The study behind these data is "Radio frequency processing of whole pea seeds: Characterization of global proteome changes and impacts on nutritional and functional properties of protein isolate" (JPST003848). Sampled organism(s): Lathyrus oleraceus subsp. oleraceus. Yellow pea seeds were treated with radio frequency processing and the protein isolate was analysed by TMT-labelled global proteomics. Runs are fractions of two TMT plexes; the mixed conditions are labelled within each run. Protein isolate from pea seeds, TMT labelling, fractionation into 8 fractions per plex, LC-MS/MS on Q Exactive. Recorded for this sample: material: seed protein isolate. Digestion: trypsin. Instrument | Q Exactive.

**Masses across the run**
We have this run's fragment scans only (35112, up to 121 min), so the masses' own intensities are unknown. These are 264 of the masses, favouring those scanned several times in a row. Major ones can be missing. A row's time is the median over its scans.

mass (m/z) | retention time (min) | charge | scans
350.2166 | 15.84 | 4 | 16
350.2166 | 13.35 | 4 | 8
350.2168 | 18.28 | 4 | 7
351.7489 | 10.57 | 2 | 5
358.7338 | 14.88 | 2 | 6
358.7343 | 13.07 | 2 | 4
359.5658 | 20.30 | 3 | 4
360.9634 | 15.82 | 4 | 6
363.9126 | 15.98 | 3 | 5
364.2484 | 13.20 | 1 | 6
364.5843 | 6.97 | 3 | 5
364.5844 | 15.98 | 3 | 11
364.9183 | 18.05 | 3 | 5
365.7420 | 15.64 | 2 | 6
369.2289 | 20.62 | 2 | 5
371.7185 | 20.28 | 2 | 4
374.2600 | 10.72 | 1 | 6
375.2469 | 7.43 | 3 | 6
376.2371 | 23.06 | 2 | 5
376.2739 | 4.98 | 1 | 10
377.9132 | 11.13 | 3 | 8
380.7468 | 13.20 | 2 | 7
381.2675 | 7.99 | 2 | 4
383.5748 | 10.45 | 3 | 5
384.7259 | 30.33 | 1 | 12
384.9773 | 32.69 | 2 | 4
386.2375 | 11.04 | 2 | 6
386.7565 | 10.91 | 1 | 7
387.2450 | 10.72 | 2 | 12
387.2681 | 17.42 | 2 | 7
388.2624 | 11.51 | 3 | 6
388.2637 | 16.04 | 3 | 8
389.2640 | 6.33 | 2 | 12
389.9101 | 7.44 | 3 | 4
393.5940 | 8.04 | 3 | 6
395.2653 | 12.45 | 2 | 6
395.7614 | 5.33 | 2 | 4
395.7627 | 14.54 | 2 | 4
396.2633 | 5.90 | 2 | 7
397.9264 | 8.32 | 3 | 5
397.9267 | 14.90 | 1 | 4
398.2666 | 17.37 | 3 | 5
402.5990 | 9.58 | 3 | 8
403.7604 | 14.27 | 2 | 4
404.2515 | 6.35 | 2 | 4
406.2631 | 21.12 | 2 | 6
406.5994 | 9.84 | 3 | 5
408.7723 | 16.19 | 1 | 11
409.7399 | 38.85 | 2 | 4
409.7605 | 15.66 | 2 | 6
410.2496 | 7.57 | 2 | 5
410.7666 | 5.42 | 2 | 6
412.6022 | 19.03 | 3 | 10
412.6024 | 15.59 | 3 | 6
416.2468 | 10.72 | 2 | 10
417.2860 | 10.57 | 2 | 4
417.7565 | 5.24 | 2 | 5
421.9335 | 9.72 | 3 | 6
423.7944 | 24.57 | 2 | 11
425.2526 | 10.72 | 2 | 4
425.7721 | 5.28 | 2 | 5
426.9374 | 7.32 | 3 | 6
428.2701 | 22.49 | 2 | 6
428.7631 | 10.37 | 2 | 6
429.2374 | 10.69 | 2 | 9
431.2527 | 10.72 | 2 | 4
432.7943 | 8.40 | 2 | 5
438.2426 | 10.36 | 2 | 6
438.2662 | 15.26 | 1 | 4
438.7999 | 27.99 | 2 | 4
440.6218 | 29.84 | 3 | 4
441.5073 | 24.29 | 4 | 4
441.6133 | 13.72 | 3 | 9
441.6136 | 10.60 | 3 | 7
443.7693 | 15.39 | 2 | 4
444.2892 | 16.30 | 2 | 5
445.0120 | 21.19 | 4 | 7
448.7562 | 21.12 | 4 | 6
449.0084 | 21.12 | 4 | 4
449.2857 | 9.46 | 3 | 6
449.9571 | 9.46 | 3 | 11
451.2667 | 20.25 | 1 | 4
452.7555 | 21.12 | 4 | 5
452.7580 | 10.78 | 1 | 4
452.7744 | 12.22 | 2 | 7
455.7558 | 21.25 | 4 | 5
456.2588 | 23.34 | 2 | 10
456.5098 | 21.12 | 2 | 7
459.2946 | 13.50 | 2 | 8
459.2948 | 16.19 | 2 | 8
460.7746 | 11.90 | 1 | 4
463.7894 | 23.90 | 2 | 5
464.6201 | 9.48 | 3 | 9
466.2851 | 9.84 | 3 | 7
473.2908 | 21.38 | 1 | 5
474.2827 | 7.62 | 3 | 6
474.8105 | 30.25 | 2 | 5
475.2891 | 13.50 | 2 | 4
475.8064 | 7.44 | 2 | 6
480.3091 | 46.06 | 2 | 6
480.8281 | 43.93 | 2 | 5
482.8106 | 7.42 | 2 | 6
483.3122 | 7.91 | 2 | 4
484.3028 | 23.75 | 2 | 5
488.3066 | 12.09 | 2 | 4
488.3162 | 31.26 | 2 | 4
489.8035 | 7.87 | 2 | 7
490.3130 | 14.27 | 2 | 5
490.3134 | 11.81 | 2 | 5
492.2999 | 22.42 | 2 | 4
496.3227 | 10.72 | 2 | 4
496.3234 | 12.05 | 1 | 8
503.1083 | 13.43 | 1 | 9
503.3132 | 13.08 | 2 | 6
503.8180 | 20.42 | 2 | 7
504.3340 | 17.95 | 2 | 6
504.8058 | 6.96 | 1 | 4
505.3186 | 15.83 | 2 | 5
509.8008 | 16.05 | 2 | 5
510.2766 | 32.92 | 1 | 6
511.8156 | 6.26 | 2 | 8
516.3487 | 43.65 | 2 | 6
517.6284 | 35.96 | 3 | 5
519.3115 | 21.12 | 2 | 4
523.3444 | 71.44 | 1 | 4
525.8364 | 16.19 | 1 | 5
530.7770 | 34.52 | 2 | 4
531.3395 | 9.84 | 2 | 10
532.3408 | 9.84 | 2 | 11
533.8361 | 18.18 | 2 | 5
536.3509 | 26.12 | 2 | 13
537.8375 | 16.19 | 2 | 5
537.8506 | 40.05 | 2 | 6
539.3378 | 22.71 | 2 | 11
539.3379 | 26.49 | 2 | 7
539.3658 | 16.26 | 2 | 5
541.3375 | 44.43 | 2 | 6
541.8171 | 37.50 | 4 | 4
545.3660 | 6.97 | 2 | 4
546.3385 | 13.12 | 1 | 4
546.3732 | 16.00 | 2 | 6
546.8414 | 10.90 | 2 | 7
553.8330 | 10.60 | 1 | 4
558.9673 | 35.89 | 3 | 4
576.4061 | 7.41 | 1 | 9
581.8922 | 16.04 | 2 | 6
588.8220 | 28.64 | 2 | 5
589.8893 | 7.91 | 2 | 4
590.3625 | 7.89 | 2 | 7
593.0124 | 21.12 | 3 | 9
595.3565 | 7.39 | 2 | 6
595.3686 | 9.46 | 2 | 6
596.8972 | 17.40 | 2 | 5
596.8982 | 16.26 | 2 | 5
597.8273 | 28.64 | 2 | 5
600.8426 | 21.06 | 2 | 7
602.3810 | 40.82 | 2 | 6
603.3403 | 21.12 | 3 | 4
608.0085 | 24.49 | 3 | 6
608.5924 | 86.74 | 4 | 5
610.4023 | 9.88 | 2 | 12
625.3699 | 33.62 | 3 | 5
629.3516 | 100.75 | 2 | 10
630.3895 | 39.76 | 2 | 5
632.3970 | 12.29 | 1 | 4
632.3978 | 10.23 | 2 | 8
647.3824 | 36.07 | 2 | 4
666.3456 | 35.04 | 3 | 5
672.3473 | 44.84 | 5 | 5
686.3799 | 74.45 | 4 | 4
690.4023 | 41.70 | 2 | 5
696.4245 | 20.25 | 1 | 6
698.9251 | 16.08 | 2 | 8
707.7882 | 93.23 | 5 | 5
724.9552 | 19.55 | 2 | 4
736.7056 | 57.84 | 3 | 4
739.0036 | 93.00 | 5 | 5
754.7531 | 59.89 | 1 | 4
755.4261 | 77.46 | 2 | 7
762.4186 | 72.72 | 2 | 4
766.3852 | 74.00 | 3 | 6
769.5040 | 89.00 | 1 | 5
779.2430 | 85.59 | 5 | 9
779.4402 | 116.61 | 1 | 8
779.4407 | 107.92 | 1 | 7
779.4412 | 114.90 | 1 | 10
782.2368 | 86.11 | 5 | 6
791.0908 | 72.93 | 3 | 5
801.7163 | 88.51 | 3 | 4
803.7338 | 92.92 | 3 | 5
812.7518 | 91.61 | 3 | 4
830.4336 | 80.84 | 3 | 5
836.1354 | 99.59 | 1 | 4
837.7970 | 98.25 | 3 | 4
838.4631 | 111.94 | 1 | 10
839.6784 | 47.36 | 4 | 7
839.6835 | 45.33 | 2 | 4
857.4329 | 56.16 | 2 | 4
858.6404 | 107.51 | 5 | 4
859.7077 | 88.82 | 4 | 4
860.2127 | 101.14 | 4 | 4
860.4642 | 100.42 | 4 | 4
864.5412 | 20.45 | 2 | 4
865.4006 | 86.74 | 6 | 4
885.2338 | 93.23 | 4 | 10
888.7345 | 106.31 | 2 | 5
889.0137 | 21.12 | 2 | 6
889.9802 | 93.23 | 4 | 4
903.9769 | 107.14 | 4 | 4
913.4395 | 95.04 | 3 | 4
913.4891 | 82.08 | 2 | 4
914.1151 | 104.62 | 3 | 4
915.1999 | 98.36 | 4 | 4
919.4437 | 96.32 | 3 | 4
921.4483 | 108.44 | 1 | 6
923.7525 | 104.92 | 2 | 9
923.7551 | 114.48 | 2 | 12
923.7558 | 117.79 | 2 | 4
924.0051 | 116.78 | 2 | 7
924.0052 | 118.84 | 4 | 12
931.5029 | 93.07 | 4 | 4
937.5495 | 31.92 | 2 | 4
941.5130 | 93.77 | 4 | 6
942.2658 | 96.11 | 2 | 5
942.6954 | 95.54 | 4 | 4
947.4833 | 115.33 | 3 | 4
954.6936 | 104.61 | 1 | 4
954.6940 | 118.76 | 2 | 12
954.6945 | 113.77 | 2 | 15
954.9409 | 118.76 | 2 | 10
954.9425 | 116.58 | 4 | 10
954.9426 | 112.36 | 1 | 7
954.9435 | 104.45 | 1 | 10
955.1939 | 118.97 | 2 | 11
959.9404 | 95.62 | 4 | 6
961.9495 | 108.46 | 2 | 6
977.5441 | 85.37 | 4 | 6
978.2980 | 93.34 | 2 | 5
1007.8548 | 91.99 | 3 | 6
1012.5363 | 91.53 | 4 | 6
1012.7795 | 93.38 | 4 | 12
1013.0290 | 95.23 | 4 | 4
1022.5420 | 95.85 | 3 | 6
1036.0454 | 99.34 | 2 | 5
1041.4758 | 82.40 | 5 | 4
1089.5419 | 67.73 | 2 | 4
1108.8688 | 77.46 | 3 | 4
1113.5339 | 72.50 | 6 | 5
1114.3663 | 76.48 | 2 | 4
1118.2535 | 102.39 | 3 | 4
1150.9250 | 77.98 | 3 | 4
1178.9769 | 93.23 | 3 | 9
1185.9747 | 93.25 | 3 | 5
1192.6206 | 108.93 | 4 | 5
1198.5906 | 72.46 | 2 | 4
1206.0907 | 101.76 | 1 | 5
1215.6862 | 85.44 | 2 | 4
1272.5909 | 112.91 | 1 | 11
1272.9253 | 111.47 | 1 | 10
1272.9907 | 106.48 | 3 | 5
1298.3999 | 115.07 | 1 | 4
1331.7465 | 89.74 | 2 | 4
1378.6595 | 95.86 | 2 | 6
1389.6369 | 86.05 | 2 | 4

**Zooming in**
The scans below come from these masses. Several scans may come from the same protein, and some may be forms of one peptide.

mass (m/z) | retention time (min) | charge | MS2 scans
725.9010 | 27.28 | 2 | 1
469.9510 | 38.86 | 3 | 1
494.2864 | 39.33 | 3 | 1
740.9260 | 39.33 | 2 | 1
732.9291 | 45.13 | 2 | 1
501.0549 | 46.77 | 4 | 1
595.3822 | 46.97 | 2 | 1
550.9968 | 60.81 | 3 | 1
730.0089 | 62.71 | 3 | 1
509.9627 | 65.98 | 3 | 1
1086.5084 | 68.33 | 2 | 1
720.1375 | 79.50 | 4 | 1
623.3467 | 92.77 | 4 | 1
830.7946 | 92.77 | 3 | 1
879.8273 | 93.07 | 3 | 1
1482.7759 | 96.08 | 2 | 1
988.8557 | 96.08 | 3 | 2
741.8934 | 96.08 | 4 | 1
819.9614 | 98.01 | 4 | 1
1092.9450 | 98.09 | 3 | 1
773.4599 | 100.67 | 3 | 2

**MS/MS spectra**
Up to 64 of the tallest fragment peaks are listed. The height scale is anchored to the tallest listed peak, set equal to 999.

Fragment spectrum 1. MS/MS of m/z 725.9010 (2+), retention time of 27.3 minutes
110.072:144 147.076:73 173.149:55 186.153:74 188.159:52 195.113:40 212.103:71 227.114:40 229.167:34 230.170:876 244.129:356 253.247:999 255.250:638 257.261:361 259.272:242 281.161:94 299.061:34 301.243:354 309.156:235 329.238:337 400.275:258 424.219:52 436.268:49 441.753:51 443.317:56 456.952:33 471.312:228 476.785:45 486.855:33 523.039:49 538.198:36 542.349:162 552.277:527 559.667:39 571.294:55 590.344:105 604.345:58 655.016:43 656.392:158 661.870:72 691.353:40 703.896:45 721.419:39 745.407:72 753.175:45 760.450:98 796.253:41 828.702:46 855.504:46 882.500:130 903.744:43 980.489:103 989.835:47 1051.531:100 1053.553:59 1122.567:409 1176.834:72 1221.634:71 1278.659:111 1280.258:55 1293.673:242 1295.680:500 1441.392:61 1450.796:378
Putative peptide: (+229.16)-VAAANSRPPNPQ
Match confidence: very high
Other possibilities: none
From: Pyruvate decarboxylase 1 (PDC1, P51850)
Fragment assignments: y1 (147.076); y2 (244.129); y5 (552.277); y9 (980.489); y10 (1051.531); y11 (1122.567); b1 (329.238); b2 (400.275); b3 (471.312); b4 (542.349); b5 (656.392); b10^2+ (604.345); y6-17 (691.353); b7-17 (882.500); b7-17^2+ (441.753); a1 (301.243); a3 (443.317); parent (1450.796); PPN internal (309.156); cleaved tag (230.170)

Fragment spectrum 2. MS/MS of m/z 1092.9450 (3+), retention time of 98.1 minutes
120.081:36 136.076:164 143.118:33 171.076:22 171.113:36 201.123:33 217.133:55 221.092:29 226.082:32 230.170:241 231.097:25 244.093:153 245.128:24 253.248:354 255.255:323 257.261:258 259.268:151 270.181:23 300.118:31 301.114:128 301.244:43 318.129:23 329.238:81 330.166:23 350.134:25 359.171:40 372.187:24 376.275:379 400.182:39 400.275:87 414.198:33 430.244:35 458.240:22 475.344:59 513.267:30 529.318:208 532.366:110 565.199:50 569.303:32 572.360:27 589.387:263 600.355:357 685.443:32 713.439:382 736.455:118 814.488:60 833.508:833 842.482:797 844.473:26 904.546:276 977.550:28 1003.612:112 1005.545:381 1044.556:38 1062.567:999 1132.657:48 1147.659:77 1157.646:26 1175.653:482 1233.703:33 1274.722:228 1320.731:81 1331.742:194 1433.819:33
Putative peptide: (+229.16)-VAEALEYGLVGINEGVISTEVAPFGGVK(+229.16)
Match confidence: very high
Other possibilities: none
From: Succinate-semialdehyde dehydrogenase (KIW84_010327, A0A9D4YJN2)
Fragment assignments: y1 (376.275); y2 (475.344); y3 (532.366); y4 (589.387); y5 (736.455); y6 (833.508); y7 (904.546); y8 (1003.612); y9 (1132.657); y10 (1233.703); y11 (1320.731); y12 (1433.819); b1 (329.238); b2 (400.275); b3 (529.318); b4 (600.355); b5 (713.439); b6 (842.482); b7 (1005.545); b8 (1062.567); b9 (1175.653); b10 (1274.722); b11 (1331.742); y4-17 (572.360); b8-18 (1044.556); b9-18 (1157.646); a1 (301.244); a5 (685.443); a6 (814.488); a7 (977.550); a9 (1147.659); GL-28 internal (143.118); GL internal (171.113); IS internal (201.123); PF-28 internal (217.133); YG internal (221.092); NE-18 internal (226.082); TE internal (231.097); NE internal (244.093); PF internal (245.128); GLV internal (270.181); STE-18 internal (300.118); NEG internal (301.114); STE internal (318.129); TEV internal (330.166); EYG internal (350.134); PFGG internal (359.171); NEGV internal (400.182); GINE internal (414.198); PFGGV internal (458.240); immonium F (120.081); immonium Y (136.076); cleaved tag (230.170)

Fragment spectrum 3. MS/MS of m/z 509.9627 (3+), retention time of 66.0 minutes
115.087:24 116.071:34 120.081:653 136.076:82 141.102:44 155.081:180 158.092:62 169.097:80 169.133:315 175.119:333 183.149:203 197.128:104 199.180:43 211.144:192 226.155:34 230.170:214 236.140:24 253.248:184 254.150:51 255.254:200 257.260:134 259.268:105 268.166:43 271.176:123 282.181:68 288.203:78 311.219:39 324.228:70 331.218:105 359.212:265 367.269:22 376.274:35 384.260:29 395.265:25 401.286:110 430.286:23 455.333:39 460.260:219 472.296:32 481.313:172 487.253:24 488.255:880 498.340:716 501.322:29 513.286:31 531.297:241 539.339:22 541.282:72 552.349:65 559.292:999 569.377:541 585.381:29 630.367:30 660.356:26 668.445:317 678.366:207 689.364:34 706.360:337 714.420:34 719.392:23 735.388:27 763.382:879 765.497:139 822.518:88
Putative peptide: (+229.16)-EEAFGPVAPLLR
Match confidence: very high
Other possibilities: none
From: Succinate-semialdehyde dehydrogenase (KIW84_010327, A0A9D4YJN2)
Fragment assignments: y1 (175.119); y2 (288.203); y3 (401.286); y4 (498.340); y5 (569.377); y6 (668.445); y7 (765.497); y8 (822.518); b1 (359.212); b2 (488.255); b3 (559.292); b4 (706.360); b5 (763.382); y1-17 (158.092); y2-17 (271.176); y3-17 (384.260); y4-17 (481.313); y5-17 (552.349); b3-18 (541.282); a1 (331.218); a2 (460.260); a3 (531.297); a4 (678.366); a5 (735.388); AP-28 internal (141.102); GP internal (155.081); AP internal (169.097); PV-28 internal (169.133); PL-28 internal (183.149); PV internal (197.128); PL internal (211.144); GPV internal (254.150); PVA internal (268.166); APL internal (282.181); PLL internal (324.228); APLL internal (395.265); immonium F (120.081); cleaved tag (230.170)

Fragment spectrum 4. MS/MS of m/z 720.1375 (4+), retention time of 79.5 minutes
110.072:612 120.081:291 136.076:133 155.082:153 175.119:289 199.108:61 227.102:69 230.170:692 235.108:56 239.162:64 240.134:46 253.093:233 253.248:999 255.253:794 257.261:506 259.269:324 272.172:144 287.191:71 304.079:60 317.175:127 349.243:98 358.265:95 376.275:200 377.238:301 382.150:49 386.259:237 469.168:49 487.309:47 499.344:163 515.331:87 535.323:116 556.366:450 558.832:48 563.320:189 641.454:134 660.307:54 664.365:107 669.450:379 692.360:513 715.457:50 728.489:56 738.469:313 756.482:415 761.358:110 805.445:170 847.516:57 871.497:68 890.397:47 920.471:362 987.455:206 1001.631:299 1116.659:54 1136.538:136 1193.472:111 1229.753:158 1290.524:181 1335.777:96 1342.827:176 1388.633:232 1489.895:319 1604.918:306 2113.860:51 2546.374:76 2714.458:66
Putative peptide: (+229.16)-FWELDTDHDFLIDK(+229.16)ENLIR
Match confidence: very high
Other possibilities: none
From: EF-hand domain-containing protein (KIW84_030272, A0A9D4XMM2)
Fragment assignments: y1 (175.119); y4 (515.331); y6 (1001.631); y7 (1116.659); y7^2+ (558.832); y8 (1229.753); y9 (1342.827); y10 (1489.895); y11 (1604.918); y12^2+ (871.497); b1 (377.238); b2 (563.320); b3 (692.360); b4 (805.445); b5 (920.471); b7 (1136.538); b9 (1388.633); a1 (349.243); a2 (535.323); a3 (664.365); DTDH internal (469.168); immonium H (110.072); immonium F (120.081); cleaved tag (230.170)

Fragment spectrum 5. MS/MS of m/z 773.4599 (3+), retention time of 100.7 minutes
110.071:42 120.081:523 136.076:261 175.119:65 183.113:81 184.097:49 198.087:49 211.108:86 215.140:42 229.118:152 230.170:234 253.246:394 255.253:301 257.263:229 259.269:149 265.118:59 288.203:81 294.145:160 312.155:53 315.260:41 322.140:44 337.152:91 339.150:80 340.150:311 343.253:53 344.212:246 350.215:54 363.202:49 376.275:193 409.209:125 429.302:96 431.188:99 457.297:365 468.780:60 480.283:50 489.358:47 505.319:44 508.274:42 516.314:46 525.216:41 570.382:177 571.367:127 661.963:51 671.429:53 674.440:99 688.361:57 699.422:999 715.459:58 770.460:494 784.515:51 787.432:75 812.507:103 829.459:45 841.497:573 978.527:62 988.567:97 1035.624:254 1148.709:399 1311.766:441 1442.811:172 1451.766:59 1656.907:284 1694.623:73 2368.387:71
Putative peptide: (+229.16)-LLDQLVPPVDVIVGDVELR
Match confidence: high
Other possibilities: none
From: Uncharacterized protein (KIW84_021769, A0A9D4YD90)
Fragment assignments: y1 (175.119); y2 (288.203); y4 (516.314); y6 (688.361); y7 (787.432); b1 (343.253); b3 (571.367); b4 (699.422); b5 (812.507); a1 (315.260); a4 (671.429); a5 (784.515); cleaved tag (230.170)

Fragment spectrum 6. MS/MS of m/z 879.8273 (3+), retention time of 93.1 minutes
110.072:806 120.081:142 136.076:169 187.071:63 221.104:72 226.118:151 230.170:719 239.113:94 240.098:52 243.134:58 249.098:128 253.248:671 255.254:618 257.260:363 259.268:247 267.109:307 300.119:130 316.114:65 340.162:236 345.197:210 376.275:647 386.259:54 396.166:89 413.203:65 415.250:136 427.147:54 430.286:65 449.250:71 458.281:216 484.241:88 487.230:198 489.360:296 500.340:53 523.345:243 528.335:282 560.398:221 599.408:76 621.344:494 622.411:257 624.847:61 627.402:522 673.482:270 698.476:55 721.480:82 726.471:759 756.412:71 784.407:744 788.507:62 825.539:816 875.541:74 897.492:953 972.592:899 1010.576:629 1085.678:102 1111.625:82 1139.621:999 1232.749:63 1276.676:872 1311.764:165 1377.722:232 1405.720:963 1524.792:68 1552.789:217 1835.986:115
Putative peptide: (+229.16)-DIYYLLEHEFLPSDLALK(+229.16)
Match confidence: very high
Other possibilities: none
From: Eukaryotic translation initiation factor 3 subunit A (KIW84_031807, A0A9D4XU20)
Fragment assignments: y1 (376.275); y2 (489.360); y3 (560.398); y4 (673.482); y5 (788.507); y6 (875.541); y7 (972.592); y8 (1085.678); y9 (1232.749); b1 (345.197); b2 (458.281); b3 (621.344); b4 (784.407); b5 (897.492); b6 (1010.576); b7 (1139.621); b8 (1276.676); b9 (1405.720); b10 (1552.789); a2 (430.286); a4 (756.412); a7 (1111.625); a9 (1377.722); a10 (1524.792); EH-28 internal (239.113); LE internal (243.134); EH-18 internal (249.098); EH internal (267.109); PSD internal (300.119); LPSD internal (413.203); PSDLA internal (484.241); immonium H (110.072); immonium F (120.081); immonium Y (136.076); cleaved tag (230.170)

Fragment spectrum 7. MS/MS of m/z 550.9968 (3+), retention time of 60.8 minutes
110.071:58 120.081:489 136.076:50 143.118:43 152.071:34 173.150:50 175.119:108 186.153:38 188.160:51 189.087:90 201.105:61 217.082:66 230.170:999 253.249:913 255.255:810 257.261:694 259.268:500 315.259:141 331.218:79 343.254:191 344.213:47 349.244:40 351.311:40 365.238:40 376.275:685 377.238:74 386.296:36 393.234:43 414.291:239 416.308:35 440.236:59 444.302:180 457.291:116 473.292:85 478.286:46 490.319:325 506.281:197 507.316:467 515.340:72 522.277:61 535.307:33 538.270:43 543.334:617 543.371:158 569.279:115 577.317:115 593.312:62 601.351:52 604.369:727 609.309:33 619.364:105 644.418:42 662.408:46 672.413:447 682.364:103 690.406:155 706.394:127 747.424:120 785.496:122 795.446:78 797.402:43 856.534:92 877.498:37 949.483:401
Putative peptide: (+229.16)-TLVELALIEQHR
Match confidence: high
Other possibilities: none
From: Eukaryotic translation initiation factor 3 subunit A (KIW84_031807, A0A9D4XU20)
Fragment assignments: y1 (175.119); y3 (440.236); y4 (569.279); y5 (682.364); y6 (795.446); b1 (331.218); b2 (444.302); b3 (543.371); b4 (672.413); b5 (785.496); b6 (856.534); a2 (416.308); a4 (644.418); immonium H (110.071); cleaved tag (230.170)

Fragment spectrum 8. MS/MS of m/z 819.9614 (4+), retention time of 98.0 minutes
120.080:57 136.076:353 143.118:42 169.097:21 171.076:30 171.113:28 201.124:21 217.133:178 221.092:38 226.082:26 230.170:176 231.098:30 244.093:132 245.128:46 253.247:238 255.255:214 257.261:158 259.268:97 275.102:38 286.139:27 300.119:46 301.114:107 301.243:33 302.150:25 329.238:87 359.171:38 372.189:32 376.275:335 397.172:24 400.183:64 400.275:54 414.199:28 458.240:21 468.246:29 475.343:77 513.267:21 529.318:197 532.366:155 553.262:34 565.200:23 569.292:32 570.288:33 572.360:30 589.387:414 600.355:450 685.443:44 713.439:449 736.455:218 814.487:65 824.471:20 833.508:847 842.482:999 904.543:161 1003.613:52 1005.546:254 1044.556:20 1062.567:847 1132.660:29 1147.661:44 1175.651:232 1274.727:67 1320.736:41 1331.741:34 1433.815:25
Same neutral mass as scan 2, at another charge and at about the same time. The peaks in common include scan 2's y4, y5, y6, y7, y8, y9, y11 and y12.
Putative peptide: (+229.16)-VAEALEYGLVGINEGVISTEVAPFGGVK(+229.16)
Match confidence: very high
Other possibilities: none
From: Succinate-semialdehyde dehydrogenase (KIW84_010327, A0A9D4YJN2)
Fragment assignments: y1 (376.275); y2 (475.343); y3 (532.366); y4 (589.387); y5 (736.455); y6 (833.508); y7 (904.543); y8 (1003.613); y9 (1132.660); y11 (1320.736); y12 (1433.815); b1 (329.238); b2 (400.275); b3 (529.318); b4 (600.355); b5 (713.439); b6 (842.482); b7 (1005.546); b8 (1062.567); b9 (1175.651); b10 (1274.727); b11 (1331.741); y4-17 (572.360); b6-18 (824.471); b8-18 (1044.556); a1 (301.243); a5 (685.443); a6 (814.487); a9 (1147.661); GL-28 internal (143.118); AP internal (169.097); GL internal (171.113); IS internal (201.124); PF-28 internal (217.133); YG internal (221.092); NE-18 internal (226.082); TE internal (231.098); NE internal (244.093); PF internal (245.128); EGV internal (286.139); NEG internal (301.114); PFG internal (302.150); PFGG internal (359.171); NEGV internal (400.183); GINE internal (414.199); PFGGV internal (458.240); immonium F (120.080); immonium Y (136.076); cleaved tag (230.170)

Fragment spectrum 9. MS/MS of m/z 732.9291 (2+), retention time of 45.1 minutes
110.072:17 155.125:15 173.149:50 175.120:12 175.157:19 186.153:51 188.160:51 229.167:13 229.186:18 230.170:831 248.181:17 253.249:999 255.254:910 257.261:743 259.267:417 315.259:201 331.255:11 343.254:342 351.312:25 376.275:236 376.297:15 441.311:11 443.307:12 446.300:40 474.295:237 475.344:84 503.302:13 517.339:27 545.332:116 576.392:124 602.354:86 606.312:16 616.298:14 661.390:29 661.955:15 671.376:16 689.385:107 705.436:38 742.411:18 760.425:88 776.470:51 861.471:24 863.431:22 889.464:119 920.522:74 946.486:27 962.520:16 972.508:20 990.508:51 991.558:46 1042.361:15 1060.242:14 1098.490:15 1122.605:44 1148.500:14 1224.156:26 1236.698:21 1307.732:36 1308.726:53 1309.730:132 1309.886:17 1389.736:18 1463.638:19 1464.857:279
Putative peptide: (+229.16)-LMAGSAETVK(+229.16)
Match confidence: very high
Other possibilities: none
From: Succinate-semialdehyde dehydrogenase (KIW84_010327, A0A9D4YJN2)
Fragment assignments: y1 (376.275); y2 (475.344); y3 (576.392); y4 (705.436); y5 (776.470); y7 (920.522); y8 (991.558); y9 (1122.605); b1 (343.254); b2 (474.295); b3 (545.332); b4 (602.354); b5 (689.385); b6 (760.425); b7 (889.464); b8 (990.508); b5-18 (671.376); b6-18 (742.411); b8-18 (972.508); a1 (315.259); a2 (446.300); a3 (517.339); a5 (661.390); a7 (861.471); a8 (962.520); parent (1464.857); cleaved tag (230.170)

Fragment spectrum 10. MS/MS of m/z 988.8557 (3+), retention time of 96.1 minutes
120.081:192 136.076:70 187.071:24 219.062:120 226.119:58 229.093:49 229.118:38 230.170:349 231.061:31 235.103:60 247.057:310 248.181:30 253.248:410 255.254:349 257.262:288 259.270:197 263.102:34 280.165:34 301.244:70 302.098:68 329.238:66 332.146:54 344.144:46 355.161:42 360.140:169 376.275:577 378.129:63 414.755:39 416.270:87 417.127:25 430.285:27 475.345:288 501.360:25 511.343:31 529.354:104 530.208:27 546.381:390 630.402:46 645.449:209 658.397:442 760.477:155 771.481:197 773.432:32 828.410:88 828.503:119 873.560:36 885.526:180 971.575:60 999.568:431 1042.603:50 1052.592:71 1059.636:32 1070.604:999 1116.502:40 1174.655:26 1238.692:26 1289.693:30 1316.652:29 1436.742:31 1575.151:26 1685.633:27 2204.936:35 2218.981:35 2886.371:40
Putative peptide: [+229.1629]-VSLELGGNAPC[+45.9877]IVFDDADLDVAVK[+229.1629]
Match confidence: high
Other possibilities: none
From: Succinate-semialdehyde dehydrogenase (KIW84_010327, A0A9D4YJN2)
Fragment assignments: y1 (376.275); y2 (475.345); y3 (546.381); y4 (645.449); y5 (760.477); y6 (873.560); y9 (1174.655); y11 (1436.742); b1 (329.238); b2 (416.270); b3 (529.354); b4 (658.397); b5 (771.481); b6 (828.503); b7 (885.526); b8 (999.568); b9 (1070.604); b11 (1316.652); y8-17 (1042.603); b3-18 (511.343); b9-18 (1052.592); a1 (301.244); a3 (501.360); a4 (630.402); a8 (971.575); DA internal (187.071); PC[+45.9877]-28 internal (219.062); GGN internal (229.093); DL internal (229.118); DD internal (231.061); PC[+45.9877] internal (247.057); FD internal (263.102); DDA internal (302.098); DLD internal (344.144); PC[+45.9877]I internal (360.140); FDD internal (378.129); DDAD internal (417.127); immonium F (120.081); cleaved tag (230.170)

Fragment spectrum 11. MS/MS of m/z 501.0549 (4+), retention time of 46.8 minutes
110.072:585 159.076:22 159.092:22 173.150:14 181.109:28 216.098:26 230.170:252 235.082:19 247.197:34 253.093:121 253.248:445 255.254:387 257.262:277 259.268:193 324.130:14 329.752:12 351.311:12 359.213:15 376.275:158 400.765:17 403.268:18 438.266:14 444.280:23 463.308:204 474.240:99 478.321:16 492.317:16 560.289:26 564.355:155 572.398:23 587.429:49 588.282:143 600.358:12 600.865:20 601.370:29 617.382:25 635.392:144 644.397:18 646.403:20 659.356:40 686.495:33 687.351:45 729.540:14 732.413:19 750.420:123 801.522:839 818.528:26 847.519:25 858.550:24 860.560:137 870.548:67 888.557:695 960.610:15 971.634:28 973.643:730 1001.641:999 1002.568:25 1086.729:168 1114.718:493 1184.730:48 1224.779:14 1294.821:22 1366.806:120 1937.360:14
Putative peptide: (+229.16)-K(+229.16)VDSLIHDATSK(+229.16)
Match confidence: very high
Other possibilities: none
From: Succinate-semialdehyde dehydrogenase (KIW84_010327, A0A9D4YJN2)
Fragment assignments: y1 (376.275); y2 (463.308); y3 (564.355); y4 (635.392); y5 (750.420); b1 (587.429); b2 (686.495); b3 (801.522); b4 (888.557); b5 (1001.641); b6 (1114.718); b8 (1366.806); y4-18 (617.382); y5-18 (732.413); b4-18 (870.548); b5-18^2+ (492.317); a4 (860.560); a5 (973.643); a6 (1086.729); HD internal (253.093); HDA internal (324.130); immonium H (110.072); cleaved tag (230.170)

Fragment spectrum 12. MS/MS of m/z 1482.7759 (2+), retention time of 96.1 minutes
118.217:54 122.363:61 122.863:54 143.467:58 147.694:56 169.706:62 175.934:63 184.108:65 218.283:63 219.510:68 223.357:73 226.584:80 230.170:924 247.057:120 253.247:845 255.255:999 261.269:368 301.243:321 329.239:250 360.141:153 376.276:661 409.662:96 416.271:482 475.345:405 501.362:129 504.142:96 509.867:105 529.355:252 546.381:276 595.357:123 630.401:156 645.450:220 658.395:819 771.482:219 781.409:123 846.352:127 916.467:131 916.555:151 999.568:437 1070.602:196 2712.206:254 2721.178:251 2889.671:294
Same neutral mass as scan 10, in a different charge state and at about the same time. The peaks in common include that scan's b4, b5, b8, b9, y1, y2, y3 and y4.
Putative peptide: [+229.1629]-VSLELGGNAPC[+45.9877]IVFDDADLDVAVK[+229.1629]
Match confidence: high
Other possibilities: none
From: Succinate-semialdehyde dehydrogenase (KIW84_010327, A0A9D4YJN2)
Fragment assignments: y1 (376.276); y2 (475.345); y3 (546.381); y4 (645.450); b1 (329.239); b2 (416.271); b3 (529.355); b4 (658.395); b5 (771.482); b8 (999.568); b9 (1070.602); a1 (301.243); a3 (501.362); a4 (630.401); PC[+45.9877] internal (247.057); PC[+45.9877]I internal (360.141); cleaved tag (230.170)

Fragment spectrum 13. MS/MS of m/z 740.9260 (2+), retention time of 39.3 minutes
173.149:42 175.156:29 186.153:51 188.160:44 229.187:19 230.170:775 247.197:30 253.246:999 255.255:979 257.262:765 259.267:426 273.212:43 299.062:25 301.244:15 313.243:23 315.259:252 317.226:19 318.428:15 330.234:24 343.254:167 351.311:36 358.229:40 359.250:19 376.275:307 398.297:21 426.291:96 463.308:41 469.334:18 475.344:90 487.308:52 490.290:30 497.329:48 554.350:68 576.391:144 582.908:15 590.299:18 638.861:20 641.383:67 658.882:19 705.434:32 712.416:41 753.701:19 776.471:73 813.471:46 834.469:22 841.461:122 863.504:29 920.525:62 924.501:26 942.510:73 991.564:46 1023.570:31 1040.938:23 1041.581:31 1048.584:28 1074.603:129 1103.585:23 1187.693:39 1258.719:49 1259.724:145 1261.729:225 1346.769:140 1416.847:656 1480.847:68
Against scan 9, the neutral mass is about 15.99 Da heavier. Shared peaks include scan 9's b1, y1, y2, y3, y4, y5, y7 and y8. Moved by the same mass: that scan's b2 to 490.290.
Putative peptide: (+229.16)-LM(+15.99)AGSAETVK(+229.16)
Match confidence: very high
Other possibilities: none
From: Succinate-semialdehyde dehydrogenase (KIW84_010327, A0A9D4YJN2)
Fragment assignments: y1 (376.275); y2 (475.344); y3 (576.391); y4 (705.434); y5 (776.471); y6 (863.504); y7 (920.525); y8 (991.564); b1 (343.254); b2 (490.290); y1-17 (359.250); y9-64 (1074.603); b2-64 (426.291); b3-64 (497.329); b4-64 (554.350); b5-64 (641.383); b6-64 (712.416); b7-64 (841.461); b8-64 (942.510); b9-64 (1041.581); a1 (315.259); parent (1480.847); cleaved tag (230.170)

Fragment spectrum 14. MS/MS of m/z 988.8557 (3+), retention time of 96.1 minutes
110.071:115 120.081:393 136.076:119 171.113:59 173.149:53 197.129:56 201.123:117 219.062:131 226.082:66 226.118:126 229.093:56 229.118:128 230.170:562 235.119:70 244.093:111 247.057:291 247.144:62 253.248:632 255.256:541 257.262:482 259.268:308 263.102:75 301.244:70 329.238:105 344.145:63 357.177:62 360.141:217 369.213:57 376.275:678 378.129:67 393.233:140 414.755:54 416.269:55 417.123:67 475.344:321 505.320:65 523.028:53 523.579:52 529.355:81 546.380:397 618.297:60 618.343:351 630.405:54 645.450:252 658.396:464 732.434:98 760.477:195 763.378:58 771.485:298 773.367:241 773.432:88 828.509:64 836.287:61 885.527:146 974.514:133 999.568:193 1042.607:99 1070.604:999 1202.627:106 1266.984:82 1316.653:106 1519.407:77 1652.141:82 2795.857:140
Same precursor as scan 10 and at about the same time. Recurring here: scan 10's b8, b9, b11, y1, y2, y3, y4 and y5.
Putative peptide: [+229.1629]-VSLELGGNAPC[+45.9877]IVFDDADLDVAVK[+229.1629]
Match confidence: high
Other possibilities: none
From: Succinate-semialdehyde dehydrogenase (KIW84_010327, A0A9D4YJN2)
Fragment assignments: y1 (376.275); y2 (475.344); y3 (546.380); y4 (645.450); y5 (760.477); b1 (329.238); b2 (416.269); b3 (529.355); b4 (658.396); b5 (771.485); b6 (828.509); b7 (885.527); b8 (999.568); b9 (1070.604); b11 (1316.653); y8-17 (1042.607); a1 (301.244); a4 (630.405); LG internal (171.113); SL internal (201.123); PC[+45.9877]-28 internal (219.062); GGN internal (229.093); DL internal (229.118); PC[+45.9877] internal (247.057); VF internal (247.144); FD internal (263.102); DLD internal (344.145); ELGG internal (357.177); PC[+45.9877]I internal (360.141); FDD internal (378.129); DDAD internal (417.123); immonium F (120.081); cleaved tag (230.170)

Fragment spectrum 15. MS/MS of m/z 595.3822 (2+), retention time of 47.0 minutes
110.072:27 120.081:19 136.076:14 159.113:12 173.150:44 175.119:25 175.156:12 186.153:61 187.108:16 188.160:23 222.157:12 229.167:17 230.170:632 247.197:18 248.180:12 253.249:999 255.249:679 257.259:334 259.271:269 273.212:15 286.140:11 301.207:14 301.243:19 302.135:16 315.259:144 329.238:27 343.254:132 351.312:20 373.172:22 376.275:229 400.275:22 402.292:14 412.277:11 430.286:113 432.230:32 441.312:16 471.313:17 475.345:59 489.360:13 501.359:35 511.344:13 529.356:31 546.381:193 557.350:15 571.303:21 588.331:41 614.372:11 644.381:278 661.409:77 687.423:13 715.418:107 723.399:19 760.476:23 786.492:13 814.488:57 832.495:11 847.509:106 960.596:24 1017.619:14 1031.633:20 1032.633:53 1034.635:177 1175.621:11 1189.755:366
Putative peptide: (+229.16)-ISVDAVK(+229.16)
Match confidence: very high
Other possibilities: none
From: Eukaryotic translation initiation factor 3 subunit A (KIW84_031807, A0A9D4XU20)
Fragment assignments: y1 (376.275); y2 (475.345); y3 (546.381); y4 (661.409); y5 (760.476); y6 (847.509); b1 (343.254); b2 (430.286); b3 (529.356); b4 (644.381); b5 (715.418); b6 (814.488); b2-18 (412.277); b3-18 (511.344); a1 (315.259); a2 (402.292); a3 (501.359); a5 (687.423); a6 (786.492); parent (1189.755); VDA internal (286.140); SVD internal (302.135); SVDA internal (373.172); cleaved tag (230.170)

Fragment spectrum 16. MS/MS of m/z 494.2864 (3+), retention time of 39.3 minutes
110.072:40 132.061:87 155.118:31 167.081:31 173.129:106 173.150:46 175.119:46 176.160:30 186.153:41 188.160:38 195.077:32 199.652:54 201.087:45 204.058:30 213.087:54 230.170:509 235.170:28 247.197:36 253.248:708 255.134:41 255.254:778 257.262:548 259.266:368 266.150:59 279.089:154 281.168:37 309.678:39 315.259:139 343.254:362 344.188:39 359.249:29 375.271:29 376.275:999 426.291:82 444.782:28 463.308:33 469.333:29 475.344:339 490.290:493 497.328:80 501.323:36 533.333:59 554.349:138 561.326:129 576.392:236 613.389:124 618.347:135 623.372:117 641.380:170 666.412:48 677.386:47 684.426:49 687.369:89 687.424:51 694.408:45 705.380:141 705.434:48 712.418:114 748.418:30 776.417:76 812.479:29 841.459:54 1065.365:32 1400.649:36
The same neutral mass as scan 13, at another charge and at about the same time. The peaks in common include scan 13's b1, b2, y1, y2, y3 and y4.
Putative peptide: (+229.16)-LM(+15.99)AGSAETVK(+229.16)
Match confidence: very high
Other possibilities: none
From: Succinate-semialdehyde dehydrogenase (KIW84_010327, A0A9D4YJN2)
Fragment assignments: y1 (376.275); y2 (475.344); y3 (576.392); y4 (705.434); b1 (343.254); b2 (490.290); b3 (561.326); b4 (618.347); b5 (705.380); b6 (776.417); y1-17 (359.249); y4-18 (687.424); b2-64 (426.291); b3-64 (497.328); b4-64 (554.349); b5-64 (641.380); b5-18 (687.369); b6-64 (712.418); b7-64 (841.459); a1 (315.259); a3 (533.333); a5 (677.386); a6 (748.418); cleaved tag (230.170)

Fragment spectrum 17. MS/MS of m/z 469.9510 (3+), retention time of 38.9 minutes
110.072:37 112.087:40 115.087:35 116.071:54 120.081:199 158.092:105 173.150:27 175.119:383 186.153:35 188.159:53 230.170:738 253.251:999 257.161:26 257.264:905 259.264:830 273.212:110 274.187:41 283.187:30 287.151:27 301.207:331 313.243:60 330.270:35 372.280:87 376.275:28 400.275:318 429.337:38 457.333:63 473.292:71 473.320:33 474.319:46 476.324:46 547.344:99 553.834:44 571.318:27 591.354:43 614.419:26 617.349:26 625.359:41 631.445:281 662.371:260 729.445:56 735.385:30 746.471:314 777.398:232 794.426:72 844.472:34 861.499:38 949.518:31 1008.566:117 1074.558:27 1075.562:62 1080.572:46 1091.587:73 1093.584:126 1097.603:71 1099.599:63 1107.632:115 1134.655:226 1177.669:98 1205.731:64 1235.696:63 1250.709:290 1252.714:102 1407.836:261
Putative peptide: (+229.16)-GFIDDK(+229.16)VR
Match confidence: moderate
Other possibilities: (+229.16)-GIFDDK(+229.16)VR (very low)
Two adjacent residues could be the other way round.
From: non-specific serine/threonine protein kinase (KIW84_040650, A0A9D4XAL8), if the peptide is right
Fragment assignments under the best match: y1 (175.119); y2 (274.187); y3 (631.445); y4 (746.471); y5 (861.499); b3 (547.344); b4 (662.371); b5 (777.398); b6 (1134.655); y1-17 (158.092); y2-17 (257.161); y3-17 (614.419); y4-17 (729.445); y5-17 (844.472); parent (1407.836); immonium R-17 (112.087); immonium F (120.081); cleaved tag (230.170)

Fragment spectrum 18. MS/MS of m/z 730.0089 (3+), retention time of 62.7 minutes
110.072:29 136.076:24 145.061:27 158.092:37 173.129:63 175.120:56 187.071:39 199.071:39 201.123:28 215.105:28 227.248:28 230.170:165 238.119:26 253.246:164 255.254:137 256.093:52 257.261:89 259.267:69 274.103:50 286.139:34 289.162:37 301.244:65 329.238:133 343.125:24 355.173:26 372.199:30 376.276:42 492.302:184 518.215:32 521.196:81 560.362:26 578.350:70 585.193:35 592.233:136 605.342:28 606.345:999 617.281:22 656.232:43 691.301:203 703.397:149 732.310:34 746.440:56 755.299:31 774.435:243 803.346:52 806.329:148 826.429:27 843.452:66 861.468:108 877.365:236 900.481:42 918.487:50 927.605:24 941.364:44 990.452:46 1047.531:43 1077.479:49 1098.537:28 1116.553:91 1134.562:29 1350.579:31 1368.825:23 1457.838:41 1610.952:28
Putative peptide: [+229.1629]-VYNPASGESIADVAC[+45.9877]M[+15.9949]GGR
Match confidence: high
Other possibilities: none
From: Succinate-semialdehyde dehydrogenase (KIW84_010327, A0A9D4YJN2)
Fragment assignments: y1 (175.120); y3 (289.162); y5 (585.193); y6 (656.232); y7 (755.299); y9 (941.364); b1 (329.238); b2 (492.302); b3 (606.345); b4 (703.397); b5 (774.435); b6 (861.468); b7 (918.487); b8 (1047.531); b9 (1134.562); y1-17 (158.092); y4-64 (372.199); y5-64 (521.196); y6-64 (592.233); y7-64 (691.301); y8-64 (806.329); y9-64 (877.365); y10-64 (990.452); y11-64 (1077.479); y14-64 (1350.579); b6-18 (843.452); b7-18 (900.481); b9-18 (1116.553); a1 (301.244); a3 (578.350); a5 (746.440); SG internal (145.061); SI-28 internal (173.129); GE internal (187.071); SI internal (201.123); SGE-18 internal (256.093); SGE internal (274.103); ADV internal (286.139); immonium Y (136.076); cleaved tag (230.170)

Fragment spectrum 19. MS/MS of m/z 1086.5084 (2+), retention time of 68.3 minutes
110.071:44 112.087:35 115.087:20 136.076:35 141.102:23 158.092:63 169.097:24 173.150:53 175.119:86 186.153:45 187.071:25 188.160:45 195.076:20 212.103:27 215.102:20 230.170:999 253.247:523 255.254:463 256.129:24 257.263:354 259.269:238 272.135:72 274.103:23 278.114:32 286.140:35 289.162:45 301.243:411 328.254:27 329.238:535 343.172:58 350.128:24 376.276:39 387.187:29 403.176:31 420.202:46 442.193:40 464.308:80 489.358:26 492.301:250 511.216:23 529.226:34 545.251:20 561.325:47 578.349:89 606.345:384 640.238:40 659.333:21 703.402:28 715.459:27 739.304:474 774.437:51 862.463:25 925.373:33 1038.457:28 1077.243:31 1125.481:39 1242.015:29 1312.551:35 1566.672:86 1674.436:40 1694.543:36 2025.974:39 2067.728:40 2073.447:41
Relative to scan 18, this peptide measures about 16.00 Da lighter. Recurring here: that scan's b1, b2, b3, b4, b5, y1 and y3. Shifted by that mass: scan 18's y6 to 640.238, y7 to 739.304, y9 to 925.373.
Putative peptide: [+229.1629]-VYNPASGESIADVAC[+45.9877]MGGR
Match confidence: high
Other possibilities: none
From: Succinate-semialdehyde dehydrogenase (KIW84_010327, A0A9D4YJN2)
Fragment assignments: y1 (175.119); y3 (289.162); y4 (420.202); y6 (640.238); y7 (739.304); y9 (925.373); y10 (1038.457); y11 (1125.481); y16 (1566.672); b1 (329.238); b2 (492.301); b3 (606.345); b4 (703.402); b5 (774.437); y1-17 (158.092); y3-17 (272.135); y4-17 (403.176); y10-17^2+ (511.216); a1 (301.243); a2 (464.308); a3 (578.349); PA-28 internal (141.102); PA internal (169.097); GE internal (187.071); NP internal (212.103); DV internal (215.102); PAS internal (256.129); SGE internal (274.103); YN internal (278.114); ADV internal (286.140); GESI internal (387.187); PASGE internal (442.193); PASGES internal (529.226); immonium R-17 (112.087); immonium Y (136.076); cleaved tag (230.170)

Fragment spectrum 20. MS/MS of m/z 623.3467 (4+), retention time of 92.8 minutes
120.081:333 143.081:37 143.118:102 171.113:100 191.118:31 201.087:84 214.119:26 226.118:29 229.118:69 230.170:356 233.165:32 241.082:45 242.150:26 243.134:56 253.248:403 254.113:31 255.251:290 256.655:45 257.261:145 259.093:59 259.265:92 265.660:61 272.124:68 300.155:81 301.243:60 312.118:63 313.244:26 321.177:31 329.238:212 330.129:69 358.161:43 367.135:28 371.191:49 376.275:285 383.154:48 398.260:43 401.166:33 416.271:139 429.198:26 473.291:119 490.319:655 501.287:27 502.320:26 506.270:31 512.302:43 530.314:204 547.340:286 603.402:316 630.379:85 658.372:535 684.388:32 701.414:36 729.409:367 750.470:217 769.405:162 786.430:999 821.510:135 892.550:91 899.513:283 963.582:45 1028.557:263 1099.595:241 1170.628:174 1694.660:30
Putative peptide: (+229.16)-VSNQAGLEAAVEEAAAFLNK(+229.16)
Match confidence: very high
Other possibilities: none
From: Pyruvate decarboxylase 1 (PDC1, P51850)
Fragment assignments: y1 (376.275); y2 (490.319); y3 (603.402); y4 (750.470); y5 (821.510); y6 (892.550); y7 (963.582); b1 (329.238); b2 (416.271); b3 (530.314); b4 (658.372); b5 (729.409); b6 (786.430); b7 (899.513); b8 (1028.557); b9 (1099.595); b10 (1170.628); y2-17 (473.291); b2-18 (398.260); b3-18 (512.302); b6-17 (769.405); a1 (301.243); a3 (502.320); a4 (630.379); a5 (701.414); AA internal (143.081); GL-28 internal (143.118); GL internal (171.113); EA internal (201.087); AAA internal (214.119); VE internal (229.118); EE-18 internal (241.082); AGL internal (242.150); LE internal (243.134); EAA-18 internal (254.113); EE internal (259.093); EAA internal (272.124); GLE internal (300.155); EEA-18 internal (312.118); EEA internal (330.129); VEE internal (358.161); AGLE internal (371.191); EEAA internal (401.166); AVEE internal (429.198); immonium F (120.081); cleaved tag (230.170)

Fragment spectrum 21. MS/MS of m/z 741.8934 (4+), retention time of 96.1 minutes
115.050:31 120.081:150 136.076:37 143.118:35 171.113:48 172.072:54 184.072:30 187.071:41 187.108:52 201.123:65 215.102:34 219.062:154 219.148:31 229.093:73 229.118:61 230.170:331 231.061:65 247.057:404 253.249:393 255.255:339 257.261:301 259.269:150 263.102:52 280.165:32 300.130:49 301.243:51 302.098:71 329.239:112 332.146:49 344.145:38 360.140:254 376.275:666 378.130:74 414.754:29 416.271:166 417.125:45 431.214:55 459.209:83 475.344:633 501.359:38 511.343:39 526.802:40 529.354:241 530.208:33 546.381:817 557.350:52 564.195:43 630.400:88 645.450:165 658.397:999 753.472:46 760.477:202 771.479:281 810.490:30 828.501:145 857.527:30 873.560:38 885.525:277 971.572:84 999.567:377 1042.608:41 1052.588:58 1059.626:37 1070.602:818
The same neutral mass as scan 10, at another charge and at about the same time. Recurring here: that scan's b8, b9, y1, y2, y3, y4, y5 and y6.
Putative peptide: [+229.1629]-VSLELGGNAPC[+45.9877]IVFDDADLDVAVK[+229.1629]
Match confidence: high
Other possibilities: none
From: Succinate-semialdehyde dehydrogenase (KIW84_010327, A0A9D4YJN2)
Fragment assignments: y1 (376.275); y2 (475.344); y3 (546.381); y4 (645.450); y5 (760.477); y6 (873.560); y8 (1059.626); b1 (329.239); b2 (416.271); b3 (529.354); b4 (658.397); b5 (771.479); b6 (828.501); b7 (885.525); b8 (999.567); b9 (1070.602); b3-18 (511.343); b5-18 (753.472); b6-18 (810.490); b9-18 (1052.588); a1 (301.243); a3 (501.359); a4 (630.400); a7 (857.527); a8 (971.572); a9 (1042.608); GG internal (115.050); LG-28 internal (143.118); LG internal (171.113); GN internal (172.072); DA internal (187.071); DV-28 internal (187.108); SL internal (201.123); DV internal (215.102); PC[+45.9877]-28 internal (219.062); GGN internal (229.093); DL internal (229.118); DD internal (231.061); PC[+45.9877] internal (247.057); FD internal (263.102); GGNA internal (300.130); DDA internal (302.098); DLD internal (344.145); PC[+45.9877]I internal (360.140); FDD internal (378.130); DDAD internal (417.125); PC[+45.9877]IV internal (459.209); immonium F (120.081); cleaved tag (230.170)

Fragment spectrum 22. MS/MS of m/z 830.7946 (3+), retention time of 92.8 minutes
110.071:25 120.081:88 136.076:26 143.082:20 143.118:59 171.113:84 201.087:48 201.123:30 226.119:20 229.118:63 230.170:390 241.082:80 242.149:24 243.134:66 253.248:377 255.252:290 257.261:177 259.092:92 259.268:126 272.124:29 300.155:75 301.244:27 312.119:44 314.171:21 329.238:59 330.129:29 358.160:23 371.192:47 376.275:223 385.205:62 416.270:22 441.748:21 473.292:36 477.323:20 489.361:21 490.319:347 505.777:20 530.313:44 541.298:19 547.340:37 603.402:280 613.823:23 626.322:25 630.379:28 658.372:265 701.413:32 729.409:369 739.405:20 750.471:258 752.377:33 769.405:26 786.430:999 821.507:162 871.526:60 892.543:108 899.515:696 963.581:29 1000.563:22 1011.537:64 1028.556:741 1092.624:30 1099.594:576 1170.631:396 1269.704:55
Same neutral mass as scan 20, at another charge and at about the same time. The peaks in common include scan 20's b10, y1, y2, y3, y4, y5, y6 and y7.
Putative peptide: (+229.16)-VSNQAGLEAAVEEAAAFLNK(+229.16)
Match confidence: very high
Other possibilities: none
From: Pyruvate decarboxylase 1 (PDC1, P51850)
Fragment assignments: y1 (376.275); y2 (490.319); y3 (603.402); y4 (750.471); y5 (821.507); y6 (892.543); y7 (963.581); y8 (1092.624); b1 (329.238); b2 (416.270); b3 (530.313); b4 (658.372); b5 (729.409); b6 (786.430); b7 (899.515); b8 (1028.556); b9 (1099.594); b10 (1170.631); b11 (1269.704); y2-17 (473.292); b6-17 (769.405); b8-17 (1011.537); a1 (301.244); a4 (630.379); a5 (701.413); a8 (1000.563); AA internal (143.082); GL-28 internal (143.118); GL internal (171.113); EA internal (201.087); VE-28 internal (201.123); VE internal (229.118); EE-18 internal (241.082); AGL internal (242.149); LE internal (243.134); EE internal (259.092); EAA internal (272.124); GLE internal (300.155); EEA-18 internal (312.119); LEA internal (314.171); EEA internal (330.129); VEE internal (358.160); AGLE internal (371.192); LEAA internal (385.205); immonium F (120.081); cleaved tag (230.170)

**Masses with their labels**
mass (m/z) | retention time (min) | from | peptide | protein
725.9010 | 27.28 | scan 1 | (+229.16)-VAAANSRPPNPQ | PDC1
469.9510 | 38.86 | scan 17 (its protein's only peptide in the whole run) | (+229.16)-GFIDDK(+229.16)VR (uncertain) | non-specific serine/threonine protein kinase (A0A9D4XAL8), if the peptide is right (rests on one peptide)
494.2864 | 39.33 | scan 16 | (+229.16)-LM(+15.99)AGSAETVK(+229.16) | Succinate-semialdehyde dehydrogenase (A0A9D4YJN2)
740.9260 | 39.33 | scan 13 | (+229.16)-LM(+15.99)AGSAETVK(+229.16) | Succinate-semialdehyde dehydrogenase (A0A9D4YJN2)
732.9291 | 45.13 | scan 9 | (+229.16)-LMAGSAETVK(+229.16) | Succinate-semialdehyde dehydrogenase (A0A9D4YJN2)
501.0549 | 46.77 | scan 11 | (+229.16)-K(+229.16)VDSLIHDATSK(+229.16) | Succinate-semialdehyde dehydrogenase (A0A9D4YJN2)
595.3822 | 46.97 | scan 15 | (+229.16)-ISVDAVK(+229.16) | Eukaryotic translation initiation factor 3 subunit A (A0A9D4XU20)
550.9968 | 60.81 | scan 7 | (+229.16)-TLVELALIEQHR | Eukaryotic translation initiation factor 3 subunit A (A0A9D4XU20)
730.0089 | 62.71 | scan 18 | [+229.1629]-VYNPASGESIADVAC[+45.9877]M[+15.9949]GGR | Succinate-semialdehyde dehydrogenase (A0A9D4YJN2)
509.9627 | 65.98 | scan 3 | (+229.16)-EEAFGPVAPLLR | Succinate-semialdehyde dehydrogenase (A0A9D4YJN2)
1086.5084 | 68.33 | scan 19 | [+229.1629]-VYNPASGESIADVAC[+45.9877]MGGR | Succinate-semialdehyde dehydrogenase (A0A9D4YJN2)
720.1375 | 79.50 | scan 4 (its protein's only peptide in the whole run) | (+229.16)-FWELDTDHDFLIDK(+229.16)ENLIR | EF-hand domain-containing protein (A0A9D4XMM2) (rests on one peptide)
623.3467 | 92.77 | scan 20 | (+229.16)-VSNQAGLEAAVEEAAAFLNK(+229.16) | PDC1
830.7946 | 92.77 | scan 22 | (+229.16)-VSNQAGLEAAVEEAAAFLNK(+229.16) | PDC1
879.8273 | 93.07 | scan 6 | (+229.16)-DIYYLLEHEFLPSDLALK(+229.16) | Eukaryotic translation initiation factor 3 subunit A (A0A9D4XU20)
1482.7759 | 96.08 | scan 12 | [+229.1629]-VSLELGGNAPC[+45.9877]IVFDDADLDVAVK[+229.1629] | Succinate-semialdehyde dehydrogenase (A0A9D4YJN2)
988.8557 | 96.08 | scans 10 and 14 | [+229.1629]-VSLELGGNAPC[+45.9877]IVFDDADLDVAVK[+229.1629] | Succinate-semialdehyde dehydrogenase (A0A9D4YJN2)
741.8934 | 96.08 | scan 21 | [+229.1629]-VSLELGGNAPC[+45.9877]IVFDDADLDVAVK[+229.1629] | Succinate-semialdehyde dehydrogenase (A0A9D4YJN2)
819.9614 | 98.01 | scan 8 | (+229.16)-VAEALEYGLVGINEGVISTEVAPFGGVK(+229.16) | Succinate-semialdehyde dehydrogenase (A0A9D4YJN2)
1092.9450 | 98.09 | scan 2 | (+229.16)-VAEALEYGLVGINEGVISTEVAPFGGVK(+229.16) | Succinate-semialdehyde dehydrogenase (A0A9D4YJN2)
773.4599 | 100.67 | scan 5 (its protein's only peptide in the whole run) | (+229.16)-LLDQLVPPVDVIVGDVELR | Uncharacterized protein (A0A9D4YD90) (rests on one peptide)

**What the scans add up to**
- Scans 1, 20 and 22: 2 peptides of Pyruvate decarboxylase 1 (PDC1, P51850). These scans cover residues 219-238 and 582-593 of its 593 residues.
- Scans 2, 3, 8, 9, 10, 11, 12, 13, 14, 16, 18, 19 and 21: 6 peptides of Succinate-semialdehyde dehydrogenase (KIW84_010327, A0A9D4YJN2). These scans cover residues 119-137, 330-339, 341-364, 428-439, 474-485 and 518-545 of its 575 residues.
- Scans 6, 7 and 15: 3 peptides of Eukaryotic translation initiation factor 3 subunit A (KIW84_031807, A0A9D4XU20). These scans cover residues 396-413, 485-491 and 661-672 of its 956 residues.